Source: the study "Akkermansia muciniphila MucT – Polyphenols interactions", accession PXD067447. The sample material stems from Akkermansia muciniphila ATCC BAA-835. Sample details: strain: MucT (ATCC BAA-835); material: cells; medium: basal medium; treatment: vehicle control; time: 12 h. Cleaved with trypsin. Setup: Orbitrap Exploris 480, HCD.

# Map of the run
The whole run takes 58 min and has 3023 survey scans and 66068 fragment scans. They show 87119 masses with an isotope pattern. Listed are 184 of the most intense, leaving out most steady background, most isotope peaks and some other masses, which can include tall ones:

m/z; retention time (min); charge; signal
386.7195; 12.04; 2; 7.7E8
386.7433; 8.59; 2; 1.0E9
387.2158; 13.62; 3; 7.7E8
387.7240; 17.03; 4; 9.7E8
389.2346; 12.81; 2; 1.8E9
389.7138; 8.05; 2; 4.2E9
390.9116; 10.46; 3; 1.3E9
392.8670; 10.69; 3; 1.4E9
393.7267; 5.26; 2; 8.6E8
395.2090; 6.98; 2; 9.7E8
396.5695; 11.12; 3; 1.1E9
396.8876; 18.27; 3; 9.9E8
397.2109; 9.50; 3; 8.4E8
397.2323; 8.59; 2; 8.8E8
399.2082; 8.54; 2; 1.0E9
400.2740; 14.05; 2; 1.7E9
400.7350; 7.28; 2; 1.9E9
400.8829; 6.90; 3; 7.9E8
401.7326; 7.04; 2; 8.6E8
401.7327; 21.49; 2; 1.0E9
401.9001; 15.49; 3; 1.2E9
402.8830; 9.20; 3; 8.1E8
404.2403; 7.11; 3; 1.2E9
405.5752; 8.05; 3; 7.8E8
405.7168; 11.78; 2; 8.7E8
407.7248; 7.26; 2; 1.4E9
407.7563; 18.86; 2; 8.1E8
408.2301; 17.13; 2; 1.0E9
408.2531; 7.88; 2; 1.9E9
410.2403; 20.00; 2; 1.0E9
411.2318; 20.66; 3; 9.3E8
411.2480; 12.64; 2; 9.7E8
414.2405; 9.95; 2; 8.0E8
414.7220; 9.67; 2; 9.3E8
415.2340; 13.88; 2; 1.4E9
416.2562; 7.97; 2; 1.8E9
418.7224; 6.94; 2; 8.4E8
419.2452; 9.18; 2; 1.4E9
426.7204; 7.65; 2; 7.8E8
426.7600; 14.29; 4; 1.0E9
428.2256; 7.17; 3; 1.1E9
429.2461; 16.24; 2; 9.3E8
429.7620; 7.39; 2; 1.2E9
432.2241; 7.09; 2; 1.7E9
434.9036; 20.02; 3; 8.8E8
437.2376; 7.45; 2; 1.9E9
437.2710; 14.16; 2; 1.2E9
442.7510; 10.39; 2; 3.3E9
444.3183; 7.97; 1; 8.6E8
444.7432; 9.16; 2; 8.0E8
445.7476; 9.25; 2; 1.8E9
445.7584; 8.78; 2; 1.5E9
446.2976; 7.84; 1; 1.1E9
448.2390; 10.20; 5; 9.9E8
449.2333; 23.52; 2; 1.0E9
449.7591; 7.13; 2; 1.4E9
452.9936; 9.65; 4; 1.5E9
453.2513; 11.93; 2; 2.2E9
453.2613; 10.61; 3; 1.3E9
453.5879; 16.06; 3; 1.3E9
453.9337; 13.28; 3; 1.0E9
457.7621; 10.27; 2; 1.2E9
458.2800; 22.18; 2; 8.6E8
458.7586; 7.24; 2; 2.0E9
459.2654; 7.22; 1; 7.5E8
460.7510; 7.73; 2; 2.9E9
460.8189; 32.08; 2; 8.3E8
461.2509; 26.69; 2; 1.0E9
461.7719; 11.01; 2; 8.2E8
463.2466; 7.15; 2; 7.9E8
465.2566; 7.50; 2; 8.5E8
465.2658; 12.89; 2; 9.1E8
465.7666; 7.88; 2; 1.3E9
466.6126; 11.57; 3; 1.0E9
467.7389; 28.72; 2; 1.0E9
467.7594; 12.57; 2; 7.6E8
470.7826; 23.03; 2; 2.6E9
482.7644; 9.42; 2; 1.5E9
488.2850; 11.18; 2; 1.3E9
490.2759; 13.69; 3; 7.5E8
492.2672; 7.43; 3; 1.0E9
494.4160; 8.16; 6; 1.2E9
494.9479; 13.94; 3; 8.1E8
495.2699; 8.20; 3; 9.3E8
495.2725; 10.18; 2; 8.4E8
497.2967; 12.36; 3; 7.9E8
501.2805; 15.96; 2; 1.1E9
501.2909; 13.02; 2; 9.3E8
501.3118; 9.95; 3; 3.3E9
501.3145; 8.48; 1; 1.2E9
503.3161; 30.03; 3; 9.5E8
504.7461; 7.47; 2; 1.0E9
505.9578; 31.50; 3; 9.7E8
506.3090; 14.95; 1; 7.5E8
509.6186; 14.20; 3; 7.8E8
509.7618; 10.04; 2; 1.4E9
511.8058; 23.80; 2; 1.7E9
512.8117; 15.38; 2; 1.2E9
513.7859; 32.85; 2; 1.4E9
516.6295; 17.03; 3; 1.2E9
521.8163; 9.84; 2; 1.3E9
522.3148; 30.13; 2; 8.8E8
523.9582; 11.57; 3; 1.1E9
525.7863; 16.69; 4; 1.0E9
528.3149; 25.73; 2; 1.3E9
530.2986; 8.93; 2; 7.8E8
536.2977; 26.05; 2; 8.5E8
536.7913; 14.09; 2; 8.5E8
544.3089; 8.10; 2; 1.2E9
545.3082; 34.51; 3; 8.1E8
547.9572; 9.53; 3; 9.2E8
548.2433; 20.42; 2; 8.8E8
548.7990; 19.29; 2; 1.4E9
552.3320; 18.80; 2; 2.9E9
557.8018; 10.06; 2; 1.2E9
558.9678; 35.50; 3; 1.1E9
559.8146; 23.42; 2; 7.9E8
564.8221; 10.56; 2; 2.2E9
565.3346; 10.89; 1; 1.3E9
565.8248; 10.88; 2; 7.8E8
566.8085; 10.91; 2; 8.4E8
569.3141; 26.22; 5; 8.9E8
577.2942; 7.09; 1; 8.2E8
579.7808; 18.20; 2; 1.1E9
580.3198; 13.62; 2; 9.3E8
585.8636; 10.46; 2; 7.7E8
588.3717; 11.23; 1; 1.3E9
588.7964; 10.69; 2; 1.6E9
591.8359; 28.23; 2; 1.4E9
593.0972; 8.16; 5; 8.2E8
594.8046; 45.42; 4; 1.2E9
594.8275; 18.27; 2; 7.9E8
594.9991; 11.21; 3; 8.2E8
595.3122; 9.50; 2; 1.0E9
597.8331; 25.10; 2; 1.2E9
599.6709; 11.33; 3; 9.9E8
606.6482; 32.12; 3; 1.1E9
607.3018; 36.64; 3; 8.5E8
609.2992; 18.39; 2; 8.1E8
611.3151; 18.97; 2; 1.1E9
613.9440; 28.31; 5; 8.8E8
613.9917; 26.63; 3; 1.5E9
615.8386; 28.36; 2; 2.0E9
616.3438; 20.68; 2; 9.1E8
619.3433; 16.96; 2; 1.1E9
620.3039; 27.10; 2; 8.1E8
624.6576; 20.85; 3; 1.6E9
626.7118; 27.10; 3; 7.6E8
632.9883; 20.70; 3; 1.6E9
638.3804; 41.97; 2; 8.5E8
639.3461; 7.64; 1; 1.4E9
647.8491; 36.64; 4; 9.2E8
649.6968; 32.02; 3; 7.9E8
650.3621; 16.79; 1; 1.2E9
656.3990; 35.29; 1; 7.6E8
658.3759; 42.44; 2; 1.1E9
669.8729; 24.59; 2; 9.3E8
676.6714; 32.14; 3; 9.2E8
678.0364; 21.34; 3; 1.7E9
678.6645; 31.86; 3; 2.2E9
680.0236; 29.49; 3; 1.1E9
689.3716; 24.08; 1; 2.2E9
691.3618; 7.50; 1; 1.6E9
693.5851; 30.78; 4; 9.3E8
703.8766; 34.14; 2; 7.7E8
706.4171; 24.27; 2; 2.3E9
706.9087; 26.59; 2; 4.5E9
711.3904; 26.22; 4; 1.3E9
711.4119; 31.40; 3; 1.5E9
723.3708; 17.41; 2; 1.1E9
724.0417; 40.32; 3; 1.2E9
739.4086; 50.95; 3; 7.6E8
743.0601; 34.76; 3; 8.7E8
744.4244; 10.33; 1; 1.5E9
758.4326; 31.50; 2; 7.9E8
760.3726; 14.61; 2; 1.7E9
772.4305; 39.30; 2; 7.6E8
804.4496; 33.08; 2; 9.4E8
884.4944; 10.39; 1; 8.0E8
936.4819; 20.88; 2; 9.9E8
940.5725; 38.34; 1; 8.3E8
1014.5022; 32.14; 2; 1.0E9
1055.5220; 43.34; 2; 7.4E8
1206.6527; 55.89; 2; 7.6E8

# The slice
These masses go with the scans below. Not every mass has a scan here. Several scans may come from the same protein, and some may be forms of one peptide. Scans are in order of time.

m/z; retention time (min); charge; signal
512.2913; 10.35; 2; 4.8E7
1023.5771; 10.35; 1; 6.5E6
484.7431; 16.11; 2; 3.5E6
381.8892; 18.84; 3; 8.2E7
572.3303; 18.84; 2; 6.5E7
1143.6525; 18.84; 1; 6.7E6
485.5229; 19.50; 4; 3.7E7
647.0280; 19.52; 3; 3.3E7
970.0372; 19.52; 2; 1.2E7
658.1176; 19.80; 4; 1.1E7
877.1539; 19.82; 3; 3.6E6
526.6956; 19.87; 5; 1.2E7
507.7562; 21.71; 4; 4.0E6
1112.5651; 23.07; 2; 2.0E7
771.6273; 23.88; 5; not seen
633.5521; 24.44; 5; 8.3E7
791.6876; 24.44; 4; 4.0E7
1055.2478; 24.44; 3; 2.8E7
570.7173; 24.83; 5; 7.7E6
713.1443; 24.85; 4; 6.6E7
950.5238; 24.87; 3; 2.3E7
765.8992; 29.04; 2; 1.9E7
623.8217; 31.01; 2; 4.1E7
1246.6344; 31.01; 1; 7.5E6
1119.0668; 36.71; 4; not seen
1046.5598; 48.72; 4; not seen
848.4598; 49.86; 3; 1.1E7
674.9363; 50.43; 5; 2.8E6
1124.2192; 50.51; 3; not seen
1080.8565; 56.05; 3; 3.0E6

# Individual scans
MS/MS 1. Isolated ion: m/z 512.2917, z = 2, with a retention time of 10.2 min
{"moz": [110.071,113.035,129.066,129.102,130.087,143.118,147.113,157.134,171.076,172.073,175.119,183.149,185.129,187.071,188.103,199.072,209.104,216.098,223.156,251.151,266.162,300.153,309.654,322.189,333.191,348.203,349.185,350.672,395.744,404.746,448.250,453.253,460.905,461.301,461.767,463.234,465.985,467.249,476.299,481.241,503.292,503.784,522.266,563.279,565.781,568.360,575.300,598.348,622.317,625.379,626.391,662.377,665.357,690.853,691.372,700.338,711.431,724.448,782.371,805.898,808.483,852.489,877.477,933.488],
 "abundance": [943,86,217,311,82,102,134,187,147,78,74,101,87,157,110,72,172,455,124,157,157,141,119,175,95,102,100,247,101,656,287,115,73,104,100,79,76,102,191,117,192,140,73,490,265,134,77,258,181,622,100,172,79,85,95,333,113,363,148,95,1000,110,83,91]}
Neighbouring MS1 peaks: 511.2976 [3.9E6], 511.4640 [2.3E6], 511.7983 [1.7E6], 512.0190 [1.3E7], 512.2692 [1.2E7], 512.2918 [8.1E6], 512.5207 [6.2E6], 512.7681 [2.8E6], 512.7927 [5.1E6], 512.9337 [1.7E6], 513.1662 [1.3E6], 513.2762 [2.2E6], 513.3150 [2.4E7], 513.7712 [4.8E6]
What each peak is: 808.483 [y6], 110.071 [immonium H], 404.746 [y6++], 216.098 [b2], 129.102 [y1-H2O], 598.348 [y4], 476.299 [internal-PLHK], 662.377 [internal-PLHKW], 147.113 [y1], 453.253 [y7-NH3++], 711.431 [y5], 188.103 [a2], 348.203 [internal-PLH], 461.767 [y7++], 333.191 [y2], 877.477 [b7], 130.087 [y1-NH3], 199.072 [b2-NH3]
Putative IDs:
1. TNPLHKWK | very high, 99%
Further peaks fit a co-eluting peptide: IAHLTEHLSTNKHDVSSR [z=4] - 175.119 [y1], 185.129 [b2], 322.189 [b3], 349.185 [y3], 448.250 [y4], 563.279 [y5], 665.357 [b6], 700.338 [y6]

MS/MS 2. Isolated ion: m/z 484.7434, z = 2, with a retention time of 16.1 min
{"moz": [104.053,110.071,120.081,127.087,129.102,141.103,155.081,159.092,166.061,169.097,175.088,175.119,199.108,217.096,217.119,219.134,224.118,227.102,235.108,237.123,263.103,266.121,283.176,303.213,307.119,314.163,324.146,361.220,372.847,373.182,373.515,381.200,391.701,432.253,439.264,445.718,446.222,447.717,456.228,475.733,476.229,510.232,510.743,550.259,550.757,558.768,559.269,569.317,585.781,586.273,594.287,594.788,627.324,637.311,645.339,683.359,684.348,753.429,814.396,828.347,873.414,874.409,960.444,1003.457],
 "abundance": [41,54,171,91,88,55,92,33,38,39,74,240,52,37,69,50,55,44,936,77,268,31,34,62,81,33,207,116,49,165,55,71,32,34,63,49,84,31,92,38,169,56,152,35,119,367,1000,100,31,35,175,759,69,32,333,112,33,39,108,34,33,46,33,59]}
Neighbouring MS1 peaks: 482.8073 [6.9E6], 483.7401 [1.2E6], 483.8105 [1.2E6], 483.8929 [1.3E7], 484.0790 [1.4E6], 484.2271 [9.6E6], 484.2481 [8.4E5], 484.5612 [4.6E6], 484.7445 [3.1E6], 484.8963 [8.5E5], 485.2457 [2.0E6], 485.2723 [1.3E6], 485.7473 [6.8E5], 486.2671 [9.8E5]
What each peak is: 175.119 [y1], 476.229 [prec-NH3++], 683.359 [y5], 814.396 [y6], 569.317 [y4], 456.228 [y7++], 155.081 [b2], 127.087 [a2], 303.213 [y2], 110.071 [immonium H], 104.053 [immonium M], 475.733 [prec-H2O++], 432.253 [y3], 447.717 [y7-NH3++]
Putative IDs:
1. GPMNHEKR | very high, 99%

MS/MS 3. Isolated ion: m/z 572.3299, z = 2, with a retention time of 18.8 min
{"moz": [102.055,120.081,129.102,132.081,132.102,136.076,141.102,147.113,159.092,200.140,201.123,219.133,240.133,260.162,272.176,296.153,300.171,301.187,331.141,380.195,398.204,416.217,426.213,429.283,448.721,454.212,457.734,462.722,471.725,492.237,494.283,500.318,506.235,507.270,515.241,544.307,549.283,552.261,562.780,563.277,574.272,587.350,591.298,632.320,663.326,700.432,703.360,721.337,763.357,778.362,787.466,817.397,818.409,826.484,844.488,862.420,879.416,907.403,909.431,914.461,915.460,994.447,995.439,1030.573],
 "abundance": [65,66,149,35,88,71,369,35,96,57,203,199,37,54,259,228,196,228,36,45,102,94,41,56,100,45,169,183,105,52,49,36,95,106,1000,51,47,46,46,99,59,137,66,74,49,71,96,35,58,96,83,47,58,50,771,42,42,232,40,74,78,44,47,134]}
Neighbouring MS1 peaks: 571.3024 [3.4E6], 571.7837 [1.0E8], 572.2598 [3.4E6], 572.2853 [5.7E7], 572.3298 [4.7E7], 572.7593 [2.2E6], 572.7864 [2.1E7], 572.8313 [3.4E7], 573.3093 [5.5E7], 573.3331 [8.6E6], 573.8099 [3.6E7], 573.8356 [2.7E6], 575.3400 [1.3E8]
What each peak is: 844.488 [y9], 272.176 [a2], 301.187 [y3], 300.171 [b2], 129.102 [y1-H2O], 587.350 [y6], 1030.573 [y10], 507.270 [y10-NH3++], 159.092 [immonium W], 787.466 [y8], 700.432 [y7], 429.283 [y4], 826.484 [y9-H2O], 426.213 [b4-H2O], 331.141 [internal-WGS], 500.318 [y5], 147.113 [y1]
Putative IDs:
1. IWGSLSAKPGK | very high, 99%

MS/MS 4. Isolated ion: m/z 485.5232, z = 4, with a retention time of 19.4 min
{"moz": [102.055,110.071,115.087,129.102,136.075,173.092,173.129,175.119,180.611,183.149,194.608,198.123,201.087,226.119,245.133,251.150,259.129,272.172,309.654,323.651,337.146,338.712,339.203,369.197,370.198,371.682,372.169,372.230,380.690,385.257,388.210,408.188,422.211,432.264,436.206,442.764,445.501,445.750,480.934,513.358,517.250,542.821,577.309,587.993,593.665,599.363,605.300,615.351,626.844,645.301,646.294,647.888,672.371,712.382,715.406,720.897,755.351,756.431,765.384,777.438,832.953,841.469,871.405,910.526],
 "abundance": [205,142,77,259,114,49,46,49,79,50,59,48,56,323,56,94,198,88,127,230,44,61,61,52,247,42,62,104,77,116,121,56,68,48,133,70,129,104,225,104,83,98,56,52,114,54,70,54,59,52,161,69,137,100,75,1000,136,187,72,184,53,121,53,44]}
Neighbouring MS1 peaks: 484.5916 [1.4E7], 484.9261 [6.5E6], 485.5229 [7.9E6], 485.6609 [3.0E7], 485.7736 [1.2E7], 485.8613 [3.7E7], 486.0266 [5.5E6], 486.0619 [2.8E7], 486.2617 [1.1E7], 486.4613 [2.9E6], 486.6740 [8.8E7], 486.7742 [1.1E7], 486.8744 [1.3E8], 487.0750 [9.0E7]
What each peak is: 129.102 [y1-H2O], 370.198 [y7-NH3++], 259.129 [b4++], 756.431 [y7], 372.230 [y3], 542.821 [y10++], 517.250 [b4], 442.764 [y8++], 647.888 [y12++], 599.363 [y11++], 832.953 [b15++], 645.301 [b5], 432.264 [y12+++], 371.682 [b6++]
Putative IDs:
1. WKDSQPLTVKPSSLPQK | very high, 99%
Further peaks fit a co-eluting peptide: HLHEEPQIPNYRPHYKLPR [z=5] - 175.119 [y1], 251.150 [b2], 272.172 [y2], 385.257 [y3], 388.210 [b3], 646.294 [b5], 871.405 [b7], 910.526 [y7]

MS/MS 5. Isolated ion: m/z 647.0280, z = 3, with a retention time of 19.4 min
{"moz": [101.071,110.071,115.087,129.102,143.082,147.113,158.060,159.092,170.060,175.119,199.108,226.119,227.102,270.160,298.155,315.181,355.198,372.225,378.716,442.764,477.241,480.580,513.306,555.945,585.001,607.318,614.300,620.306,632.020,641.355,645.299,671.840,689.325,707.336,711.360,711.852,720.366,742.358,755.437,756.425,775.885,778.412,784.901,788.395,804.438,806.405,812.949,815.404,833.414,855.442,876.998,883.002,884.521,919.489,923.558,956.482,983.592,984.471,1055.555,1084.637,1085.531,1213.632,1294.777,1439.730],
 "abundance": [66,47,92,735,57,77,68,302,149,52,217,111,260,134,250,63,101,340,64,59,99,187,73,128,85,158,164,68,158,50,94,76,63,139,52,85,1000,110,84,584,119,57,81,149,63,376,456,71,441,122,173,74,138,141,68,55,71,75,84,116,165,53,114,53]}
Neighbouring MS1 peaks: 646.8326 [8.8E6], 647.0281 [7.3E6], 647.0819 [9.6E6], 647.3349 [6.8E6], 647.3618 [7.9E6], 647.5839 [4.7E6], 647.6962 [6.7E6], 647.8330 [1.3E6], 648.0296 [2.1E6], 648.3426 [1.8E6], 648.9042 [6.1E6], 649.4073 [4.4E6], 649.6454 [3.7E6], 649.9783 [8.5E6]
Same neutral mass as scan 4, at another charge and at about the same time. Shared peaks include scan 4's b5, y3, y7 and y8++.
What each peak is: 129.102 [y1-H2O], 756.425 [y7], 812.949 [y15++], 372.225 [y3], 159.092 [immonium W], 298.155 [b2-NH3], 876.998 [y16++], 884.521 [y8], 855.442 [b7], 1084.637 [y10], 1294.777 [y12], 742.358 [b6], 355.198 [y3-NH3], 645.299 [b5], 585.001 [y16+++], 755.437 [y14++], 1055.555 [b9], 147.113 [y1], 983.592 [y9], 101.071 [immonium Q], 378.716 [y7++], 804.438 [y15-NH3++], 315.181 [b2], 442.764 [y8++], 956.482 [b8], 641.355 [prec-NH3+++]
Putative IDs:
1. WKDSQPLTVKPSSLPQK | very high, 99%

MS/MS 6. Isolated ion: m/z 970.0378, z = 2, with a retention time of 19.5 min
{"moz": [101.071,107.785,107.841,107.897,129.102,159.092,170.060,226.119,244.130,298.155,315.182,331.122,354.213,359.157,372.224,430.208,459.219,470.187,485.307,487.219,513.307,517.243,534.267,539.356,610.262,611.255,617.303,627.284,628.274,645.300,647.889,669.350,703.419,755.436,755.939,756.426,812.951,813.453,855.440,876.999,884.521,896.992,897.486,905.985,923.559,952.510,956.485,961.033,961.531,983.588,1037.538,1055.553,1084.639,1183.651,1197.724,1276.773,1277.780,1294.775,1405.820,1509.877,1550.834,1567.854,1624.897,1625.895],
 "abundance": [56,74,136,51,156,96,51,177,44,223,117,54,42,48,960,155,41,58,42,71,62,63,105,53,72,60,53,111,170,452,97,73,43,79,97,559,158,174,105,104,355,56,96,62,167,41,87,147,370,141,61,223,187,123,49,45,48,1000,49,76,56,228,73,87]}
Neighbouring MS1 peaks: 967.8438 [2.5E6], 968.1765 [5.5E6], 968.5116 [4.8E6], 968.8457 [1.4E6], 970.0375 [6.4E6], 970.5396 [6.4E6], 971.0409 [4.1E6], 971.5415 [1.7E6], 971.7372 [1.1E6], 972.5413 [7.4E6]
Same neutral mass as scan 5, at another charge and at about the same time. Shared peaks include scan 5's y7, y8, y9, y10, y12, y14++, y15++ and y16++.
What each peak is: 1294.775 [y12], 372.224 [y3], 756.426 [y7], 645.300 [b5], 961.531 [prec-NH3++], 884.521 [y8], 1567.854 [b14], 1055.553 [b9], 298.155 [b2-NH3], 1084.639 [y10], 226.119 [internal-QP], 813.453 [y15++ iso1], 628.274 [b5-NH3], 812.951 [y15++], 129.102 [y1-H2O], 430.208 [b3], 961.033 [prec-H2O++], 983.588 [y9], 1183.651 [b10], 315.182 [b2], 627.284 [b5-H2O], 855.440 [b7], 876.999 [y16++], 755.939 [y14++ iso1], 647.889 [y12++], 159.092 [immonium W], 897.486 [b16++ iso1], 956.485 [b8], 1625.895 [y15 iso1], 755.436 [y14++], 1509.877 [y14], 1624.897 [y15], 517.243 [b4], 1037.538 [b9-H2O], 1550.834 [b14-NH3], 101.071 [immonium Q], 896.992 [b16++], 617.303 [a5], 539.356 [internal-PLTVK], 1405.820 [y13-NH3], 1197.724 [y11], 1277.780 [y12-H2O iso1], 1276.773 [y12-H2O], 244.130 [internal-KD], 485.307 [y4], 354.213 [y3-H2O], 459.219 [internal-KDSQ]
Putative IDs:
1. WKDSQPLTVKPSSLPQK | very high, 99%

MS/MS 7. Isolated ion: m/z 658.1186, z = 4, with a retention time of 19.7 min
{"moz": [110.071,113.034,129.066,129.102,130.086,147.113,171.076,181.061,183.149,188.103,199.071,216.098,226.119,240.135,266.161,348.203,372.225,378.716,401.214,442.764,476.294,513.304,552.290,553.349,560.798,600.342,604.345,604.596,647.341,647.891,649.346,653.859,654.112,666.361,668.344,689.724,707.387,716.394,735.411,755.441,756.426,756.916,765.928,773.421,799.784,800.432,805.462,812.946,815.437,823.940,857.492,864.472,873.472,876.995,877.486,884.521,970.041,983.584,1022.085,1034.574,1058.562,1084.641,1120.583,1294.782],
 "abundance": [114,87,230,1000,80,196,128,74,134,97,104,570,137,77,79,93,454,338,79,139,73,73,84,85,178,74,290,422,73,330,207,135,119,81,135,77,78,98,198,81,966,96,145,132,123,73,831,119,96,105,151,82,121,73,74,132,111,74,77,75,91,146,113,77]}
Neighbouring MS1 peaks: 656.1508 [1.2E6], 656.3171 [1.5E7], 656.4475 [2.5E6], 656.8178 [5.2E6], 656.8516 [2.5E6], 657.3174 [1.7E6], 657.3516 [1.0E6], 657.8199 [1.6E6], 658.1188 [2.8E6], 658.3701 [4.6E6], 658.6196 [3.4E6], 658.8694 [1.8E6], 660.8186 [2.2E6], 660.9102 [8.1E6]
Relative to scan 4, this peptide measures about 690.38 Da heavier. Recurring here: that scan's y3, y7, y8++ and y12++.
What each peak is: 129.102 [y1-H2O], 756.426 [y7], 805.462 [y21+++], 216.098 [b2], 372.225 [y3], 604.596 [y21++++ iso1], 378.716 [y7++], 647.891 [y12++], 604.345 [y21++++], 735.411 [y19+++], 147.113 [y1], 560.798 [b9++], 1084.641 [y10], 442.764 [y8++], 226.119 [internal-QP], 668.344 [b11++], 653.859 [prec-NH3++++], 884.521 [y8], 773.421 [b13++], 873.472 [b15++], 654.112 [prec-NH3++++ iso1], 812.946 [y15++], 110.071 [immonium H], 1120.583 [b9], 970.041 [y17++], 823.940 [b14++], 199.071 [b2-NH3], 188.103 [a2], 348.203 [internal-PLH], 552.290 [b9-NH3++], 864.472 [b15-H2O++], 755.441 [y14++], 130.086 [y1-NH3], 266.161 [internal-HK], 689.724 [y18+++], 1294.782 [y12], 983.584 [y9], 876.995 [y16++]
Putative IDs:
1. TNPLHKWKDSQPLTVKPSSLPQK | very high, 99%

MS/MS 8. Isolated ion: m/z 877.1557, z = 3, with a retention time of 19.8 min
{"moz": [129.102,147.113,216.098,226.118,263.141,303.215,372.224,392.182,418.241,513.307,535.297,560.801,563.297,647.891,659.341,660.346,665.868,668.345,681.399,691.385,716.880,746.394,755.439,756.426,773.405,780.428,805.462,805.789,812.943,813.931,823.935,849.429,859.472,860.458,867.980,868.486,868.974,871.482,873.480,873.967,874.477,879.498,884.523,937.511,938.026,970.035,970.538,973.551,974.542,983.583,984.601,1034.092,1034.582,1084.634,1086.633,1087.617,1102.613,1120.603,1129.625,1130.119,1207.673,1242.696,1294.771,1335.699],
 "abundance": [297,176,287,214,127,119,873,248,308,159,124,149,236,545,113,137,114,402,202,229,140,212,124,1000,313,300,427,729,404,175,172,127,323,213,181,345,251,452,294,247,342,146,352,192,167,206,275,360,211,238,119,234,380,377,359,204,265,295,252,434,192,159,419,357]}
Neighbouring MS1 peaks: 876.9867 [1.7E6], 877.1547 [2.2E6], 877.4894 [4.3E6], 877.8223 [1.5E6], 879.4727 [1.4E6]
The same neutral mass as scan 7, at another charge and at about the same time. The peaks in common include that scan's y9, y10, y12, y12++, y14++, y15++, y17++ and y21+++.
What each peak is: 756.426 [y7], 372.224 [y3], 647.891 [y12++], 871.482 [prec-NH3+++], 1130.119 [b20++ iso1], 805.462 [y21+++], 1294.771 [y12], 812.943 [y15++], 668.345 [b11++], 1084.634 [y10], 1335.699 [b11], 884.523 [y8], 868.486 [y16-NH3++], 859.472 [b7-H2O], 773.405 [b13++], 129.102 [y1-H2O], 1120.603 [b9], 873.480 [b15++], 216.098 [b2], 970.538 [y17++ iso1], 1102.613 [y19++], 1129.625 [b20++], 983.583 [y9], 563.297 [b5], 1034.092 [y18++], 691.385 [b6], 226.118 [internal-QP], 860.458 [b7-NH3], 970.035 [y17++], 937.511 [b16++], 1207.673 [y21++], 867.980 [y16-H2O++], 147.113 [y1], 823.935 [b14++], 560.801 [b9++], 716.880 [b12++], 535.297 [a5], 755.439 [y14++], 659.341 [b11-H2O++]
Putative IDs:
1. TNPLHKWKDSQPLTVKPSSLPQK | very high, 99%

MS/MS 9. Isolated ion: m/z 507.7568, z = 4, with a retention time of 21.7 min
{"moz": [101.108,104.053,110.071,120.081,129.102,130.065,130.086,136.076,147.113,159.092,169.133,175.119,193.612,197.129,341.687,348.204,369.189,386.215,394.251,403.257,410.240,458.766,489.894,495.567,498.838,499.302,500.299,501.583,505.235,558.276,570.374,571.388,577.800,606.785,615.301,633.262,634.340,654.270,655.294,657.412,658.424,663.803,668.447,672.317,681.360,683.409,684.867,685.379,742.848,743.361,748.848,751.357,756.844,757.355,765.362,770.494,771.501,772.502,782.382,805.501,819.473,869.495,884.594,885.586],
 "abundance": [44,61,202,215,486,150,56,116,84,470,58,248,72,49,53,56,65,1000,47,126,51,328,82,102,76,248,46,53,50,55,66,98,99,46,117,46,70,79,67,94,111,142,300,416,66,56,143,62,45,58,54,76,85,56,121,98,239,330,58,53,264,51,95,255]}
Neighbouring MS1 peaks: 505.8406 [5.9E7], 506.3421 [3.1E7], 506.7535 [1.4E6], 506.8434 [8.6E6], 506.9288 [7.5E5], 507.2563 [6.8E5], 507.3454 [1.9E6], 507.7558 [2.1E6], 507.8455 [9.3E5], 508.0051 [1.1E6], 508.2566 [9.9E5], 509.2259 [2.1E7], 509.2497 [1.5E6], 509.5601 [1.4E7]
What each peak is: 386.215 [y3], 159.092 [immonium W], 672.317 [b11++], 499.302 [y4], 175.119 [y1], 110.071 [immonium H], 663.803 [b11-NH3++], 765.362 [b12++], 615.301 [b10++], 136.076 [immonium Y], 756.844 [b12-NH3++], 654.270 [b5], 193.612 [y3++], 369.189 [y3-NH3], 685.379 [y5], 104.053 [immonium M], 782.382 [b6], 558.276 [b9++], 606.785 [b10-NH3++], 101.108 [immonium K]
Putative IDs:
1. MDRNHKGLYNNWIPNR | very high, 99%

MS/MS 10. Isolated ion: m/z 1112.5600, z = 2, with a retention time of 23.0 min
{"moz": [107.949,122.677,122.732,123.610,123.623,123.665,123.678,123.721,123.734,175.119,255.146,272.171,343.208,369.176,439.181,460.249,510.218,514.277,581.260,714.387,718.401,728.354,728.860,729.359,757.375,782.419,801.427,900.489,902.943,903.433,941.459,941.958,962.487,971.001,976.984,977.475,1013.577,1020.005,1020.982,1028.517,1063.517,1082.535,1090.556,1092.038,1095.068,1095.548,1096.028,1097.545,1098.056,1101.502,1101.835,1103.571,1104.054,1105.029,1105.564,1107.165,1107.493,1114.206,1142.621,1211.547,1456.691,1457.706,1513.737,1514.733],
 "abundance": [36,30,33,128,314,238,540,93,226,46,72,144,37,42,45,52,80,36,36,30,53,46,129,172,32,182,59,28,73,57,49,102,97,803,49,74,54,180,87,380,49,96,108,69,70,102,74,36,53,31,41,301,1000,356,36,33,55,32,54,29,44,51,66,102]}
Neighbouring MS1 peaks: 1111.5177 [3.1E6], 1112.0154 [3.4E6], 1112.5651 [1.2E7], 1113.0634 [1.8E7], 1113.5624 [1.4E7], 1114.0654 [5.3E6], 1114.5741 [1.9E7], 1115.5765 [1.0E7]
What each peak is: 1104.054 [prec-NH3++], 971.001 [y17++], 1028.517 [y18++], 1103.571 [prec-H2O++], 782.419 [y14++], 1020.005 [y18-NH3++], 272.171 [y2], 941.958 [b17++ iso1], 962.487 [y17-NH3++], 255.146 [y2-NH3], 801.427 [y8], 1142.621 [y11], 1013.577 [y10], 718.401 [y13++], 941.459 [b17++], 976.984 [b18++], 175.119 [y1], 343.208 [y3], 514.277 [y5], 714.387 [y7], 1211.547 [b10], 900.489 [y9]
Putative IDs:
1. APDTFEQHRELVSSIGNAPR | very high, 99%

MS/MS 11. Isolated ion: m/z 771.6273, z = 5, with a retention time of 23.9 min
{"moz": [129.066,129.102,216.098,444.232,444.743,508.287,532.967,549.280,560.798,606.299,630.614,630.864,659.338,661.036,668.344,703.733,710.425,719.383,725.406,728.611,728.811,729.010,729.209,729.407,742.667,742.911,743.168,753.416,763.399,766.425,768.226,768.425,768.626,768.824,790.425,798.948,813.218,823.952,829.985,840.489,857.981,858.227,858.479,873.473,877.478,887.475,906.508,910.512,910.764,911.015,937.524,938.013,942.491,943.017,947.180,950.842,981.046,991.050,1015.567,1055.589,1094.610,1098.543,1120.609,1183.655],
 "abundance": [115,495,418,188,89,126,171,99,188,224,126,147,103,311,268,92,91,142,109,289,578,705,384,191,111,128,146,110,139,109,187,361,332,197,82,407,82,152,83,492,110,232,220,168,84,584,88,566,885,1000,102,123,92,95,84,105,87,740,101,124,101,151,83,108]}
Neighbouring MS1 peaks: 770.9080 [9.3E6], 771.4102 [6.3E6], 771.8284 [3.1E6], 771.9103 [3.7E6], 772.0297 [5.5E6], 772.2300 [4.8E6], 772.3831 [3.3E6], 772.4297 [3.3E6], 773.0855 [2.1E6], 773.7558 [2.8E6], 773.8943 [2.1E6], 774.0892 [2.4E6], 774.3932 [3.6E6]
Against scan 7, this peptide measures about 1224.65 Da heavier. Shared peaks include scan 7's b2, b9++, b11++ and b15++. Moved by the same mass, divided by the ion's charge: that scan's y7++ to 991.050 (y18++ here).
What each peak is: 991.050 [y18++], 729.010 [y32^5 iso2], 887.475 [y8], 728.811 [y32^5 iso1], 840.489 [y23+++], 216.098 [b2], 798.948 [y14++], 729.209 [y32^5 iso3], 768.425 [prec-NH3^5 iso1], 768.626 [prec-NH3^5 iso2], 661.036 [y18+++], 728.611 [y32^5], 668.344 [b11++], 606.299 [y5], 768.824 [prec-NH3^5 iso3], 560.798 [b9++], 768.226 [prec-NH3^5], 532.967 [y14+++], 873.473 [b15++], 719.383 [y6], 508.287 [y9++], 753.416 [b20+++], 659.338 [b11-H2O++], 937.524 [b16++], 1015.567 [y9], 549.280 [y4], 703.733 [y19+++], 710.425 [internal-PQKLDK], 877.478 [b7], 947.180 [b25+++], 790.425 [y7]
Putative IDs:
1. TNPLHKWKDSQPLTVKPSSLPQKLDKPALGPNYR | high, 90%

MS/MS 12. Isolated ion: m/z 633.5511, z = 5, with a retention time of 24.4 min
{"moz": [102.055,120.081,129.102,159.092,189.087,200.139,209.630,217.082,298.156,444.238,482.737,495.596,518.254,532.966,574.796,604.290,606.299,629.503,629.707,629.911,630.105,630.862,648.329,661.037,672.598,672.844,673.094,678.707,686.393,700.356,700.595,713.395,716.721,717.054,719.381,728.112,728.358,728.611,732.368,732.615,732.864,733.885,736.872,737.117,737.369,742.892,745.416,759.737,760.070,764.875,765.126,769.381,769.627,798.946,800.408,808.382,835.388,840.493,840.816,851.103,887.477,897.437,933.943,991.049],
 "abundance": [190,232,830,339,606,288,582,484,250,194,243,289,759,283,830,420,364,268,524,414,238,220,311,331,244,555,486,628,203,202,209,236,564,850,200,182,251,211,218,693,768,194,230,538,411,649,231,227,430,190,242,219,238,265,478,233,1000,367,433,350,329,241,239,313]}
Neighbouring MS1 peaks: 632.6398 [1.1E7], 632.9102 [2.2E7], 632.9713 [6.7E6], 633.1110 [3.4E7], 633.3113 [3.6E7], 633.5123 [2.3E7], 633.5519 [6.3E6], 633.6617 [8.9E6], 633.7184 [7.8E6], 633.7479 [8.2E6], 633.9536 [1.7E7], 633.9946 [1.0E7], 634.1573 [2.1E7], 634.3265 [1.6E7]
Against scan 11, the neutral mass is about 690.38 Da lighter. Shared peaks include that scan's y5, y6, y8, y14++, y14+++, y18++, y18+++ and y23+++. Moved by the same mass, divided by the ion's charge: that scan's b25+++ to 717.054 (b19+++ here).
What each peak is: 717.054 [b19+++], 678.707 [b18+++], 840.493 [y23+++], 606.299 [y5], 159.092 [immonium W], 661.037 [y18+++], 887.477 [y8], 991.049 [y18++], 532.966 [y14+++], 798.946 [y14++], 298.156 [b2-NH3], 686.393 [y12++], 719.381 [y6], 444.238 [y8++]
Putative IDs:
1. WKDSQPLTVKPSSLPQKLDKPALGPNYR | high, 90%

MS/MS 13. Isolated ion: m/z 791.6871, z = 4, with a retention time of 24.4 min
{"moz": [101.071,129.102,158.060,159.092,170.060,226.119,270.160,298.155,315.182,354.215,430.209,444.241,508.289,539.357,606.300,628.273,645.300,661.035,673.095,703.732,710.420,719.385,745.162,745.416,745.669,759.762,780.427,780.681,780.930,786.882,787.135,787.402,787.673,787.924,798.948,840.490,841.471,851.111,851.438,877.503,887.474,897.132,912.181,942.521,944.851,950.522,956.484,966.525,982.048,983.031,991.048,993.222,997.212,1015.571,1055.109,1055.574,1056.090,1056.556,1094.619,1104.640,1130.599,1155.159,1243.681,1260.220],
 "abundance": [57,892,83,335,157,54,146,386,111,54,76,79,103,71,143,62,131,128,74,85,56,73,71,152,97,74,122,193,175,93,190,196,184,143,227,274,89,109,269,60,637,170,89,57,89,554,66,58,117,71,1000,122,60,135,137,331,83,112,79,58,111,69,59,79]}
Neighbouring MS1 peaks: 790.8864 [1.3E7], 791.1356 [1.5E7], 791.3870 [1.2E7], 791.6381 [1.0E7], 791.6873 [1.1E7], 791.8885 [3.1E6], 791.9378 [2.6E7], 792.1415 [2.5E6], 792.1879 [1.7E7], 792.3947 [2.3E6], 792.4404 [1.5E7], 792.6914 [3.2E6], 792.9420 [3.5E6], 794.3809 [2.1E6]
Same neutral mass as scan 12, at another charge and at about the same time. Recurring here: scan 12's y5, y6, y8, y8++, y14++, y18++, y18+++ and y23+++.
What each peak is: 991.048 [y18++], 887.474 [y8], 950.522 [y26+++], 298.155 [b2-NH3], 159.092 [immonium W], 840.490 [y23+++], 798.948 [y14++], 606.300 [y5], 1015.571 [y9], 645.300 [b5], 661.035 [y18+++], 993.222 [y27+++], 982.048 [y18-H2O++], 1130.599 [y10], 315.182 [b2], 508.289 [y9++], 912.181 [y25+++], 703.732 [y19+++], 1260.220 [y23++], 444.241 [y8++], 430.209 [b3], 759.762 [b20+++], 719.385 [y6], 539.357 [internal-PLTVK], 1155.159 [y21++], 956.484 [b8], 628.273 [b5-NH3], 997.212 [b27+++], 1243.681 [y11], 1104.640 [y20++], 942.521 [y17++], 101.071 [immonium Q], 710.420 [internal-PQKLDK], 226.119 [internal-QP], 354.215 [internal-PQK]
Putative IDs:
1. WKDSQPLTVKPSSLPQKLDKPALGPNYR | very high, 99%

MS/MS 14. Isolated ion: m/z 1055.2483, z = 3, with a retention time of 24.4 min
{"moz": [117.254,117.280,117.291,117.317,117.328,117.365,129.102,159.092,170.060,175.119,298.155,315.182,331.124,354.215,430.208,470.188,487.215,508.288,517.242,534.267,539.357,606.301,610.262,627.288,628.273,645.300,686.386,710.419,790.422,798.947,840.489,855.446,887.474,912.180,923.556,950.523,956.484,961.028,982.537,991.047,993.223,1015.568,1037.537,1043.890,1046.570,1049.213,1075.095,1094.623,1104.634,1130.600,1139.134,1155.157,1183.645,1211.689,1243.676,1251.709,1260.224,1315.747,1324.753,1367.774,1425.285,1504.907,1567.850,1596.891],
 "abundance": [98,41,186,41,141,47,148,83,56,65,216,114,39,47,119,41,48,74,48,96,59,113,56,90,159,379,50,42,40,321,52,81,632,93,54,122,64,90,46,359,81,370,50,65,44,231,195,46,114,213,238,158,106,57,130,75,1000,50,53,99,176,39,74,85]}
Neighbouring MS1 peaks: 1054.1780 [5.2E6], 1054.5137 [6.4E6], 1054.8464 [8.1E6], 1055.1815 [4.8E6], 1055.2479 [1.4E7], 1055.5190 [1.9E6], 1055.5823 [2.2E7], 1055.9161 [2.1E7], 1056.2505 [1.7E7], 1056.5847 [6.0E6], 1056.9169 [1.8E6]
Same neutral mass as scan 13, in a different charge state and at about the same time. The peaks in common include that scan's y14++, y18++, y20++, y21++, y23++, y25+++, y26+++ and y27+++.
What each peak is: 1260.224 [y23++], 887.474 [y8], 645.300 [b5], 1015.568 [y9], 991.047 [y18++], 798.947 [y14++], 1139.134 [b20++], 298.155 [b2-NH3], 1130.600 [y10], 1075.095 [b19++], 1425.285 [y26++], 628.273 [b5-NH3], 1155.157 [y21++], 1243.676 [y11], 950.523 [y26+++], 430.208 [b3], 315.182 [b2], 1104.634 [y20++], 606.301 [y5], 1183.645 [b10], 1367.774 [y25++], 912.180 [y25+++], 961.028 [b17++], 627.288 [b5-H2O], 1596.891 [y14], 159.092 [immonium W], 993.223 [y27+++], 855.446 [b7], 1251.709 [y23-NH3++], 1567.850 [b14], 508.288 [y9++], 175.119 [y1], 956.484 [b8], 539.357 [internal-PLTVK], 1211.689 [y22++], 1037.537 [b9-H2O], 686.386 [y12++], 1315.747 [y24-NH3++], 517.242 [b4], 354.215 [internal-PQK], 982.537 [y18-NH3++], 1046.570 [y19-NH3++], 710.419 [internal-PQKLDK], 790.422 [y7], 331.124 [internal-DSQ]
Putative IDs:
1. WKDSQPLTVKPSSLPQKLDKPALGPNYR | very high, 99%

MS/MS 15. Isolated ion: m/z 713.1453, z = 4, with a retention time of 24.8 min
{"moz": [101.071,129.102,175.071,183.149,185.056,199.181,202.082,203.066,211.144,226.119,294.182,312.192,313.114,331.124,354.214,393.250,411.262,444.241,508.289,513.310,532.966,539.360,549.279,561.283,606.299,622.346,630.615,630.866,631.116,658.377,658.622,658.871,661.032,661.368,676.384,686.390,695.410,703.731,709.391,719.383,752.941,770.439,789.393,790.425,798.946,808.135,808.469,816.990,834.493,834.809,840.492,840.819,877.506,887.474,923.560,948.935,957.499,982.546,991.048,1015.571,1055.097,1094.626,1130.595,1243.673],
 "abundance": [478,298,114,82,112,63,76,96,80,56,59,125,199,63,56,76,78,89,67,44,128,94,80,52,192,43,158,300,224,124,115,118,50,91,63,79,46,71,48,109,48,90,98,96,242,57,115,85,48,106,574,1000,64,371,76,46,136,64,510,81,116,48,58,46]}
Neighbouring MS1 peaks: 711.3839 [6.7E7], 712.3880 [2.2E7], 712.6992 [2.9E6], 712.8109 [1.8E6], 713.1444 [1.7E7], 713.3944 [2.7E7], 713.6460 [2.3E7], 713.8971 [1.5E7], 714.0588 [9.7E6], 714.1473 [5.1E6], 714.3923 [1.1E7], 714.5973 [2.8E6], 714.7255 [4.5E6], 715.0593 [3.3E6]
Against scan 12, the neutral mass is about 314.17 Da lighter. Recurring here: that scan's y8, y8++, y12++, y14++, y14+++, y18++, y18+++ and y23+++.
What each peak is: 840.819 [y23+++ iso1], 840.492 [y23+++], 991.048 [y18++], 101.071 [immonium Q], 887.474 [y8], 630.866 [y23++++ iso1], 798.946 [y14++], 631.116 [y23++++ iso2], 313.114 [b3-H2O], 606.299 [y5], 630.615 [y23++++], 532.966 [y14+++], 312.192 [internal-PLT], 1055.097 [y19++], 808.469 [y22+++ iso1], 175.071 [a2], 185.056 [b2-H2O], 719.383 [y6], 203.066 [b2], 790.425 [y7], 539.360 [internal-PLTVK], 661.368 [y18+++ iso1], 770.439 [y21+++], 444.241 [y8++], 183.149 [internal-PL-CO], 1015.571 [y9], 211.144 [internal-PL], 549.279 [y4], 686.390 [y12++], 411.262 [internal-PLTV], 703.731 [y19+++], 508.289 [y9++], 982.546 [y18-NH3++], 331.124 [b3], 294.182 [internal-PLT-H2O], 1130.595 [y10], 808.135 [y22+++], 354.214 [internal-PQK], 226.119 [internal-QP], 661.032 [y18+++], 1243.673 [y11], 622.346 [y11++]
Putative IDs:
1. DSQPLTVKPSSLPQKLDKPALGPNYR | very high, 99%

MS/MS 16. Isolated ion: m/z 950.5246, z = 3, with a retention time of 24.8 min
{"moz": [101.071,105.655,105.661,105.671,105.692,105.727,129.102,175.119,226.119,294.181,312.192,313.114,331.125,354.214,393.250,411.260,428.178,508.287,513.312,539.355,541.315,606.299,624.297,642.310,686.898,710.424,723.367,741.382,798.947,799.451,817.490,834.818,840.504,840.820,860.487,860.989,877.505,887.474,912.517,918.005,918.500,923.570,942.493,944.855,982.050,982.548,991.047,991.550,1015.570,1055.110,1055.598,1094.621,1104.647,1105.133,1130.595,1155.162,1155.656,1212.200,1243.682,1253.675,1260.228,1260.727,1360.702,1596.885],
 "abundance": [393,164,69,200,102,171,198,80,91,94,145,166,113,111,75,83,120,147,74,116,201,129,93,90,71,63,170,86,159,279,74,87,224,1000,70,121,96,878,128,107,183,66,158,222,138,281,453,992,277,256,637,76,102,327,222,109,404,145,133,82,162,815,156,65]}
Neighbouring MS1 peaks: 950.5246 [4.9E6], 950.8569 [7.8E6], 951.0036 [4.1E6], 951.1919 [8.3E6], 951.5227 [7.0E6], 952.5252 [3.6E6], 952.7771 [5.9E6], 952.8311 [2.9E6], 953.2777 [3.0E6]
The same neutral mass as scan 15, at another charge and at about the same time. Recurring here: that scan's y5, y8, y9, y9++, y10, y11, y14++ and y18++.
What each peak is: 991.550 [y18++ iso1], 887.474 [y8], 991.047 [y18++], 101.071 [immonium Q], 982.548 [b18++ iso1], 799.451 [y14++ iso1], 1015.570 [y9], 944.855 [prec-NH3+++], 1130.595 [y10], 918.500 [b17++ iso1], 723.367 [b7-H2O], 313.114 [b3-H2O], 1260.228 [y23++], 798.947 [y14++], 508.287 [y9++], 312.192 [internal-PLT], 982.050 [b18++], 1243.682 [y11], 606.299 [y5], 860.989 [b16++ iso1], 428.178 [b4], 539.355 [internal-PLTVK], 331.125 [b3], 354.214 [internal-PQK], 1155.162 [y21++], 918.005 [b17++], 294.181 [internal-PLT-H2O], 624.297 [b6-H2O], 642.310 [b6], 741.382 [b7], 411.260 [internal-PLTV], 1253.675 [b12], 175.119 [y1], 860.487 [b16++], 1596.885 [y14], 710.424 [internal-PQKLDK]
Putative IDs:
1. DSQPLTVKPSSLPQKLDKPALGPNYR | very high, 99%

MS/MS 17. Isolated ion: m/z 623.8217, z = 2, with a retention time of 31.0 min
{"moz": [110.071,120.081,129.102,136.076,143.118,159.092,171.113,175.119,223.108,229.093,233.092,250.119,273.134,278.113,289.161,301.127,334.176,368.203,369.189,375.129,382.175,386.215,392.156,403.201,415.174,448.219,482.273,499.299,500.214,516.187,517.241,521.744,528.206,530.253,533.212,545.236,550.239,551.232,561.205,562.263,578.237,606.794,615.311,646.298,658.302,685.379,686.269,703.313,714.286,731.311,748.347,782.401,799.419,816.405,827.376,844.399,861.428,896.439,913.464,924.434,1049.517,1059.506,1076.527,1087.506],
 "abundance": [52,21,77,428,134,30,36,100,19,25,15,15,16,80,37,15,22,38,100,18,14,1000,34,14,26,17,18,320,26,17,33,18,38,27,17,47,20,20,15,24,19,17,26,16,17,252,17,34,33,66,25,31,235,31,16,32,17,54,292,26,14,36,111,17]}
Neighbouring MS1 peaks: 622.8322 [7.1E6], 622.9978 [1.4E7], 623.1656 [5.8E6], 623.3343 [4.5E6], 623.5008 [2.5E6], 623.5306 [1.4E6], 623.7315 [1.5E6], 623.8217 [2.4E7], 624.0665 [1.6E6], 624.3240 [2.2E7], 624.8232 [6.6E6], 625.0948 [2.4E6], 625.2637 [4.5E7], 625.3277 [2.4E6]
Relative to scan 9, the neutral mass is about 781.37 Da lighter. Shared peaks include scan 9's y1, y3, y4 and y5.
What each peak is: 386.215 [y3], 136.076 [immonium Y], 499.299 [y4], 913.464 [y7], 685.379 [y5], 799.419 [y6], 143.118 [a2], 1076.527 [y8], 175.119 [y1], 369.189 [y3-NH3], 278.113 [internal-YN], 731.311 [b6-NH3], 896.439 [y7-NH3], 545.236 [b5-NH3], 368.203 [y3-H2O], 289.161 [y2], 1059.506 [y8-NH3], 171.113 [b2], 392.156 [internal-YNN], 844.399 [b7-NH3], 782.401 [y6-NH3], 159.092 [immonium W], 530.253 [y8-NH3++], 415.174 [internal-NNW], 615.311 [prec-NH3++], 748.347 [b6], 229.093 [internal-NN], 562.263 [b5], 334.176 [b3], 578.237 [internal-YNNW], 482.273 [y4-NH3], 448.219 [b4], 861.428 [b7], 273.134 [internal-NW-CO], 301.127 [internal-NW], 250.119 [internal-YN-CO]
Putative IDs:
1. GLYNNWIPNR | very high, 99%

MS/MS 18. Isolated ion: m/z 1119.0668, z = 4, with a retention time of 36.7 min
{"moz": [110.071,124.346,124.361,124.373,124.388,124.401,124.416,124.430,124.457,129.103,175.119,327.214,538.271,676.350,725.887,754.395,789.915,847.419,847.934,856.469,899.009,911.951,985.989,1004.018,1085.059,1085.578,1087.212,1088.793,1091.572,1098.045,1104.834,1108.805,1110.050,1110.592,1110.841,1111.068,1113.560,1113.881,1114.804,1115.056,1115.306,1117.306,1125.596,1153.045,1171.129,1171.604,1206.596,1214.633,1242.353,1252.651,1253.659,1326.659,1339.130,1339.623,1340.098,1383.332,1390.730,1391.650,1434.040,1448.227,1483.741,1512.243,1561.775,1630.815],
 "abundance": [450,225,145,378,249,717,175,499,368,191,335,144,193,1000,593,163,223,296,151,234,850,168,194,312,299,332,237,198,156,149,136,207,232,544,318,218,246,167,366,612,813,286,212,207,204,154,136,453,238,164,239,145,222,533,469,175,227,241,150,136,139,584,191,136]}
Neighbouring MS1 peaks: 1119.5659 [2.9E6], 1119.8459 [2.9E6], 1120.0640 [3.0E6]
What each peak is: 676.350 [b13++], 899.009 [y15++], 1115.306 [prec-NH3++++ iso2], 1115.056 [prec-NH3++++ iso1], 725.887 [b14++], 1512.243 [y26++], 1339.623 [b25++ iso1], 1214.633 [b12], 110.071 [immonium H], 1114.804 [prec-NH3++++], 175.119 [y1], 847.419 [b17++], 1087.212 [y28+++], 856.469 [b8], 789.915 [b16++], 1339.130 [b25++], 1153.045 [b22++], 1171.129 [y20++], 1561.775 [y27++], 911.951 [b18++], 1252.651 [y21++], 754.395 [b15++], 327.214 [b3], 1483.741 [y25++], 1448.227 [y24++], 1206.596 [y32+++]
Putative IDs:
1. LGRPVFADCGVVHVGADEFYGDKEDYRHFANAVLTHALKR | high, 90%

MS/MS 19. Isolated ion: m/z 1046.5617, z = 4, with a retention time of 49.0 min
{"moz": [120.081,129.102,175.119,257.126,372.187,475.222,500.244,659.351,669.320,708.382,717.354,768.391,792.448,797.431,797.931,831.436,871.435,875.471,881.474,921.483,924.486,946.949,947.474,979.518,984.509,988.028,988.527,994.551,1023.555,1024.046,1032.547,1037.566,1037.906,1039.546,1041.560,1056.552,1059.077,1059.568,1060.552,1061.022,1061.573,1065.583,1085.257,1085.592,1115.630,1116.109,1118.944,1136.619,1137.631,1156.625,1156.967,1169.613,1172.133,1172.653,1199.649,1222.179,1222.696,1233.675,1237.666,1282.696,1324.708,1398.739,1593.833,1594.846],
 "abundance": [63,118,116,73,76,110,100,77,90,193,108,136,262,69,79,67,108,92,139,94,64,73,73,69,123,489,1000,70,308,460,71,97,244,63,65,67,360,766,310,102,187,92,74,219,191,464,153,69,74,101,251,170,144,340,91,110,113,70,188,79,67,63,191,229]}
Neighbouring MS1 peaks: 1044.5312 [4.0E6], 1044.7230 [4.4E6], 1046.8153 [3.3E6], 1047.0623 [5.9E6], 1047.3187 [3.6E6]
What each peak is: 988.527 [y18++ iso1], 988.028 [y18++], 1059.077 [y20++], 1060.552 [b20-H2O++], 1023.555 [y19++], 792.448 [y7], 1037.906 [y29+++ iso1], 1237.666 [b24-H2O++], 1172.133 [y22++], 984.509 [b9-H2O], 175.119 [y1], 475.222 [b4], 717.354 [b6], 871.435 [b16++], 1037.566 [y29+++], 669.320 [internal-PEGKEQ], 979.518 [y18-NH3++], 120.081 [immonium F]
Putative IDs:
1. LTMELELTAAPEGKEQVLLAAPEGELLAVMKDGTVGFRR | high, 90%
Further peaks fit a co-eluting peptide: GSVQQPVDIGQYLPFFAAR [z=2] - 372.187 [b4], 500.244 [b5], 708.382 [y6], 924.486 [b9], 1169.613 [y10], 1282.696 [y11]

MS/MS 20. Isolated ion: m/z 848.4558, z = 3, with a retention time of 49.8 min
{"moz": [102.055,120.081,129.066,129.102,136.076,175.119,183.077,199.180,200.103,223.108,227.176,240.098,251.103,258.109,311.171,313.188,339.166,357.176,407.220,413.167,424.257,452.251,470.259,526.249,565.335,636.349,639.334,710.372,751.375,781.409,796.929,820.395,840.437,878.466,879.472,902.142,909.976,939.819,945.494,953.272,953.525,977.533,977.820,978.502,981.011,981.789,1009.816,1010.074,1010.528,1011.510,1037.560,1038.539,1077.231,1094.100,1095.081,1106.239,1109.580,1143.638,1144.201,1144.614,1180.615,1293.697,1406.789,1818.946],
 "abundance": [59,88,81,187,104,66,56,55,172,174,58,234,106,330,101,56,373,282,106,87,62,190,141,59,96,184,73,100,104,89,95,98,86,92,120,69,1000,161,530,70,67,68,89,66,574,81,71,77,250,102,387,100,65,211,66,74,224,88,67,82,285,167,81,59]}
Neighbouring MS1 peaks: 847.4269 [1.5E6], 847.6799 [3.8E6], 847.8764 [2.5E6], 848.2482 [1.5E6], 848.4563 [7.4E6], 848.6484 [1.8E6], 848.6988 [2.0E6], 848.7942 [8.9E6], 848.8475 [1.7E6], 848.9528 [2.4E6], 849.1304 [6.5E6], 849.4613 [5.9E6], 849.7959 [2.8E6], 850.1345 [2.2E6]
What each peak is: 909.976 [y17++], 981.011 [y19++], 945.494 [y18++], 1037.560 [y20++], 339.166 [b3-H2O], 258.109 [b2], 1180.615 [y11], 357.176 [b3], 240.098 [b2-H2O], 1109.580 [y10], 1094.100 [y21++], 452.251 [b4-H2O], 636.349 [y6], 1293.697 [y12], 470.259 [b4], 879.472 [y8], 751.375 [y7], 565.335 [b5-H2O], 796.929 [y15++], 120.081 [immonium F], 1143.638 [y22++], 413.167 [internal-PEGE], 1406.789 [y13], 639.334 [internal-PEGELL], 175.119 [y1], 102.055 [a1], 526.249 [internal-PEGEL], 1818.946 [y17], 227.176 [internal-LL], 199.180 [internal-LL-CO]
Putative IDs:
1. EQVLLAAPEGELLAVMKDGTVGFR | very high, 99%

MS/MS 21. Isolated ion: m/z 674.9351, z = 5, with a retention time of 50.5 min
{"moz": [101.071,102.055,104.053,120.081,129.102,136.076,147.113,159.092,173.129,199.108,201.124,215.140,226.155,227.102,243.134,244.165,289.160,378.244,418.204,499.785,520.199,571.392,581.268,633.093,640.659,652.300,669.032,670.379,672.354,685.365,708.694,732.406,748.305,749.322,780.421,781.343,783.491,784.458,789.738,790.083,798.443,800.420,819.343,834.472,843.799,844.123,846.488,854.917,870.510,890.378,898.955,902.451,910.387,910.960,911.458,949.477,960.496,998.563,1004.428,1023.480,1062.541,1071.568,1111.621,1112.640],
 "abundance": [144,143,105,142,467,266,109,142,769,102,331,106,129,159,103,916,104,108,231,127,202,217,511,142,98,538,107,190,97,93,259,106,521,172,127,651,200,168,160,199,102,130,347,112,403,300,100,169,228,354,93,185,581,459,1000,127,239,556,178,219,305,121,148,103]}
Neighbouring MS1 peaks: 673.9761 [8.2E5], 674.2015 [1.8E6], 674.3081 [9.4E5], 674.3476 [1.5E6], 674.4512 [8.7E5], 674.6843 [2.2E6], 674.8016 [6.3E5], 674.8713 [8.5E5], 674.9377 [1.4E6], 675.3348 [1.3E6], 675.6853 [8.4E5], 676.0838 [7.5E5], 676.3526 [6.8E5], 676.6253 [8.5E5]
What each peak is: 244.165 [y2], 748.305 [b6], 129.102 [y1-H2O], 890.378 [b8], 819.343 [b7], 1062.541 [y18-NH3++], 136.076 [immonium Y], 520.199 [b4], 1004.428 [b9], 789.738 [y20+++], 102.055 [immonium E], 120.081 [immonium F], 800.420 [y13++], 226.155 [y2-H2O], 147.113 [y1], 104.053 [immonium M]
Putative IDs:
1. RCEMLDAANPETIDLVSKVFDEYMLKDPK | high, 90%

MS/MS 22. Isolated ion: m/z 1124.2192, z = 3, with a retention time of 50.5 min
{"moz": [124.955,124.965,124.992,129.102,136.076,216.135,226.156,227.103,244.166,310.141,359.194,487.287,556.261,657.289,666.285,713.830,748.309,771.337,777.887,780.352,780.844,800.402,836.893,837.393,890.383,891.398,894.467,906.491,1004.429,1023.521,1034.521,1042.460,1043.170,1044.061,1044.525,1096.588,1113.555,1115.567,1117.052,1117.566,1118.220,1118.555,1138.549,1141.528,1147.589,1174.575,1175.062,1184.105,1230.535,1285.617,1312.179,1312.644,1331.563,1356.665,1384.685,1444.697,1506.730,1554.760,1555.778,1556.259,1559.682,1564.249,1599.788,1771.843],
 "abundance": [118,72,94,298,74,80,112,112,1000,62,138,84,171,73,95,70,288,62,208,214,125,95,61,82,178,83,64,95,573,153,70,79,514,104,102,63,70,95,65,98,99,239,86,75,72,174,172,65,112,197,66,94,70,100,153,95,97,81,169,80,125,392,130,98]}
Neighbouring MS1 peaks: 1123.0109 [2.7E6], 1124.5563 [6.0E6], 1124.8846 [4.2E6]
Same neutral mass as scan 21, in a different charge state and at about the same time. Shared peaks include scan 21's b6, b8, b9, y2 and y13++.
What each peak is: 244.166 [y2], 1004.429 [b9], 1564.249 [b27++], 129.102 [y1-H2O], 748.309 [b6], 1118.555 [prec-NH3+++], 780.352 [b14++], 1285.617 [y10], 890.383 [b8], 1174.575 [b21++], 556.261 [internal-PETID], 1023.521 [y8], 1384.685 [y11], 359.194 [y3], 1599.788 [y13], 1559.682 [b14], 226.156 [y2-H2O], 227.103 [internal-PE], 1230.535 [b11], 1118.220 [prec-H2O+++], 1771.843 [b16], 1506.730 [b26++], 666.285 [b12++], 906.491 [y15++], 800.402 [y13++], 1138.549 [y9], 487.287 [y4], 837.393 [b15++ iso1], 216.135 [internal-SK], 1556.259 [y27++], 136.076 [immonium Y], 657.289 [b12-H2O++], 713.830 [b13-H2O++], 1331.563 [b12], 1034.521 [b19-H2O++], 1312.179 [y23++], 1117.052 [b20++], 1184.105 [y20++], 894.467 [y7], 771.337 [b14-H2O++], 836.893 [b15++]
Putative IDs:
1. RCEMLDAANPETIDLVSKVFDEYMLKDPK | very high, 99%

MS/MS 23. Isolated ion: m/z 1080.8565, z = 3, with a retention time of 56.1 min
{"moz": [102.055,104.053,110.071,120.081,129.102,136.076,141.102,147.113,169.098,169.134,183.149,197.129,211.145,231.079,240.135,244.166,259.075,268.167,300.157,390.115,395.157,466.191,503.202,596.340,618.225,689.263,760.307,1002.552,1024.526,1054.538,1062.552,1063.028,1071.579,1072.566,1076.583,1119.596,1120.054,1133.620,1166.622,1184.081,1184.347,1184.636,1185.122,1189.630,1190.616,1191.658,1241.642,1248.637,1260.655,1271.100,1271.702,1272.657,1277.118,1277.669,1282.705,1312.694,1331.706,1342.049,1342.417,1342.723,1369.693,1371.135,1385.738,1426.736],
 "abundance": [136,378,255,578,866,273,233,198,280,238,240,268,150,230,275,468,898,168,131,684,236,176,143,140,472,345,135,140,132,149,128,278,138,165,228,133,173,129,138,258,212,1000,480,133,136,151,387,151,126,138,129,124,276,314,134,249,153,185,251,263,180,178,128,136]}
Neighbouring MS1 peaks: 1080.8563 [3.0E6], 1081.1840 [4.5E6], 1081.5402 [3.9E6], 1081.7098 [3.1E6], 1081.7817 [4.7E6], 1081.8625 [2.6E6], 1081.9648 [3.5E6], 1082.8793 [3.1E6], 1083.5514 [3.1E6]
What each peak is: 259.075 [b2], 129.102 [y1-H2O], 390.115 [b3], 120.081 [immonium F], 618.225 [b5], 244.166 [y2], 104.053 [immonium M], 689.263 [b6], 136.076 [immonium Y], 231.079 [a2], 147.113 [y1], 1369.693 [y24++], 503.202 [b4], 102.055 [immonium E], 760.307 [b7], 300.157 [internal-LDA], 1062.552 [y18-NH3++]
Putative IDs:
1. [Delta:H(2)C(2)]-CEMLDAANPETIDLVSKVFDEYMLKDPK | low, 40%
2. something unlisted | low, 60%

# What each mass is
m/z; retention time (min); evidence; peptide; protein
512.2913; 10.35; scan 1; TNPLHKWK; Amuc_2136
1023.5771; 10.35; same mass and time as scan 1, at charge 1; TNPLHKWK; Amuc_2136
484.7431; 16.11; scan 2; GPMNHEKR; Amuc_2136
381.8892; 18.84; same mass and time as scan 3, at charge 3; IWGSLSAKPGK; Amuc_2136
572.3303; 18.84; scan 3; IWGSLSAKPGK; Amuc_2136
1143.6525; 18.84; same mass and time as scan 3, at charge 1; IWGSLSAKPGK; Amuc_2136
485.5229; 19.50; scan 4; WKDSQPLTVKPSSLPQK; Amuc_2136
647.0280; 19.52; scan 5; WKDSQPLTVKPSSLPQK; Amuc_2136
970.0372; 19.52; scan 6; WKDSQPLTVKPSSLPQK; Amuc_2136
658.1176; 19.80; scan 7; TNPLHKWKDSQPLTVKPSSLPQK; Amuc_2136
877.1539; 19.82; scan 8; TNPLHKWKDSQPLTVKPSSLPQK; Amuc_2136
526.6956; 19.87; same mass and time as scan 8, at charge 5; TNPLHKWKDSQPLTVKPSSLPQK; Amuc_2136
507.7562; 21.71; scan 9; MDRNHKGLYNNWIPNR; Amuc_2136
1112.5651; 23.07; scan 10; APDTFEQHRELVSSIGNAPR; Amuc_2136
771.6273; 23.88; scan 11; TNPLHKWKDSQPLTVKPSSLPQKLDKPALGPNYR; Amuc_2136
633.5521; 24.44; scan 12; WKDSQPLTVKPSSLPQKLDKPALGPNYR; Amuc_2136
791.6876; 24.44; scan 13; WKDSQPLTVKPSSLPQKLDKPALGPNYR; Amuc_2136
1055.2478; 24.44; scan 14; WKDSQPLTVKPSSLPQKLDKPALGPNYR; Amuc_2136
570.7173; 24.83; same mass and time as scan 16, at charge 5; DSQPLTVKPSSLPQKLDKPALGPNYR; Amuc_2136
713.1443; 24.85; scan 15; DSQPLTVKPSSLPQKLDKPALGPNYR; Amuc_2136
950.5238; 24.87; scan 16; DSQPLTVKPSSLPQKLDKPALGPNYR; Amuc_2136
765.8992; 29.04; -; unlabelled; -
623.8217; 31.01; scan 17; GLYNNWIPNR; Amuc_2136
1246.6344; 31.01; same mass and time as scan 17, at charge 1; GLYNNWIPNR; Amuc_2136
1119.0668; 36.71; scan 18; LGRPVFADCGVVHVGADEFYGDKEDYRHFANAVLTHALKR; Amuc_2136
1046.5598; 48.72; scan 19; LTMELELTAAPEGKEQVLLAAPEGELLAVMKDGTVGFRR; Amuc_2136
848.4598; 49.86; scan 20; EQVLLAAPEGELLAVMKDGTVGFR; Amuc_2136
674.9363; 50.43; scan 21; RCEMLDAANPETIDLVSKVFDEYMLKDPK; Amuc_2136
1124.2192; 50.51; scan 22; RCEMLDAANPETIDLVSKVFDEYMLKDPK; Amuc_2136
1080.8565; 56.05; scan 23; [Delta:H(2)C(2)]-CEMLDAANPETIDLVSKVFDEYMLKDPK (only a guess); Amuc_2136, if the peptide is right

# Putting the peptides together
- Scans 1, 2, 3, 4, 5, 6, 7, 8, 9, 10, 11, 12, 13, 14, 15, 16, 17, 18, 19, 20, 21 and 22: 15 peptides of Beta-hexosaminidase Amuc_2136 (Amuc_2136, B2UPR7). These scans cover residues 359-435, 441-451, 500-515 and 573-665 of its 756 residues. Scan 23 may belong here too.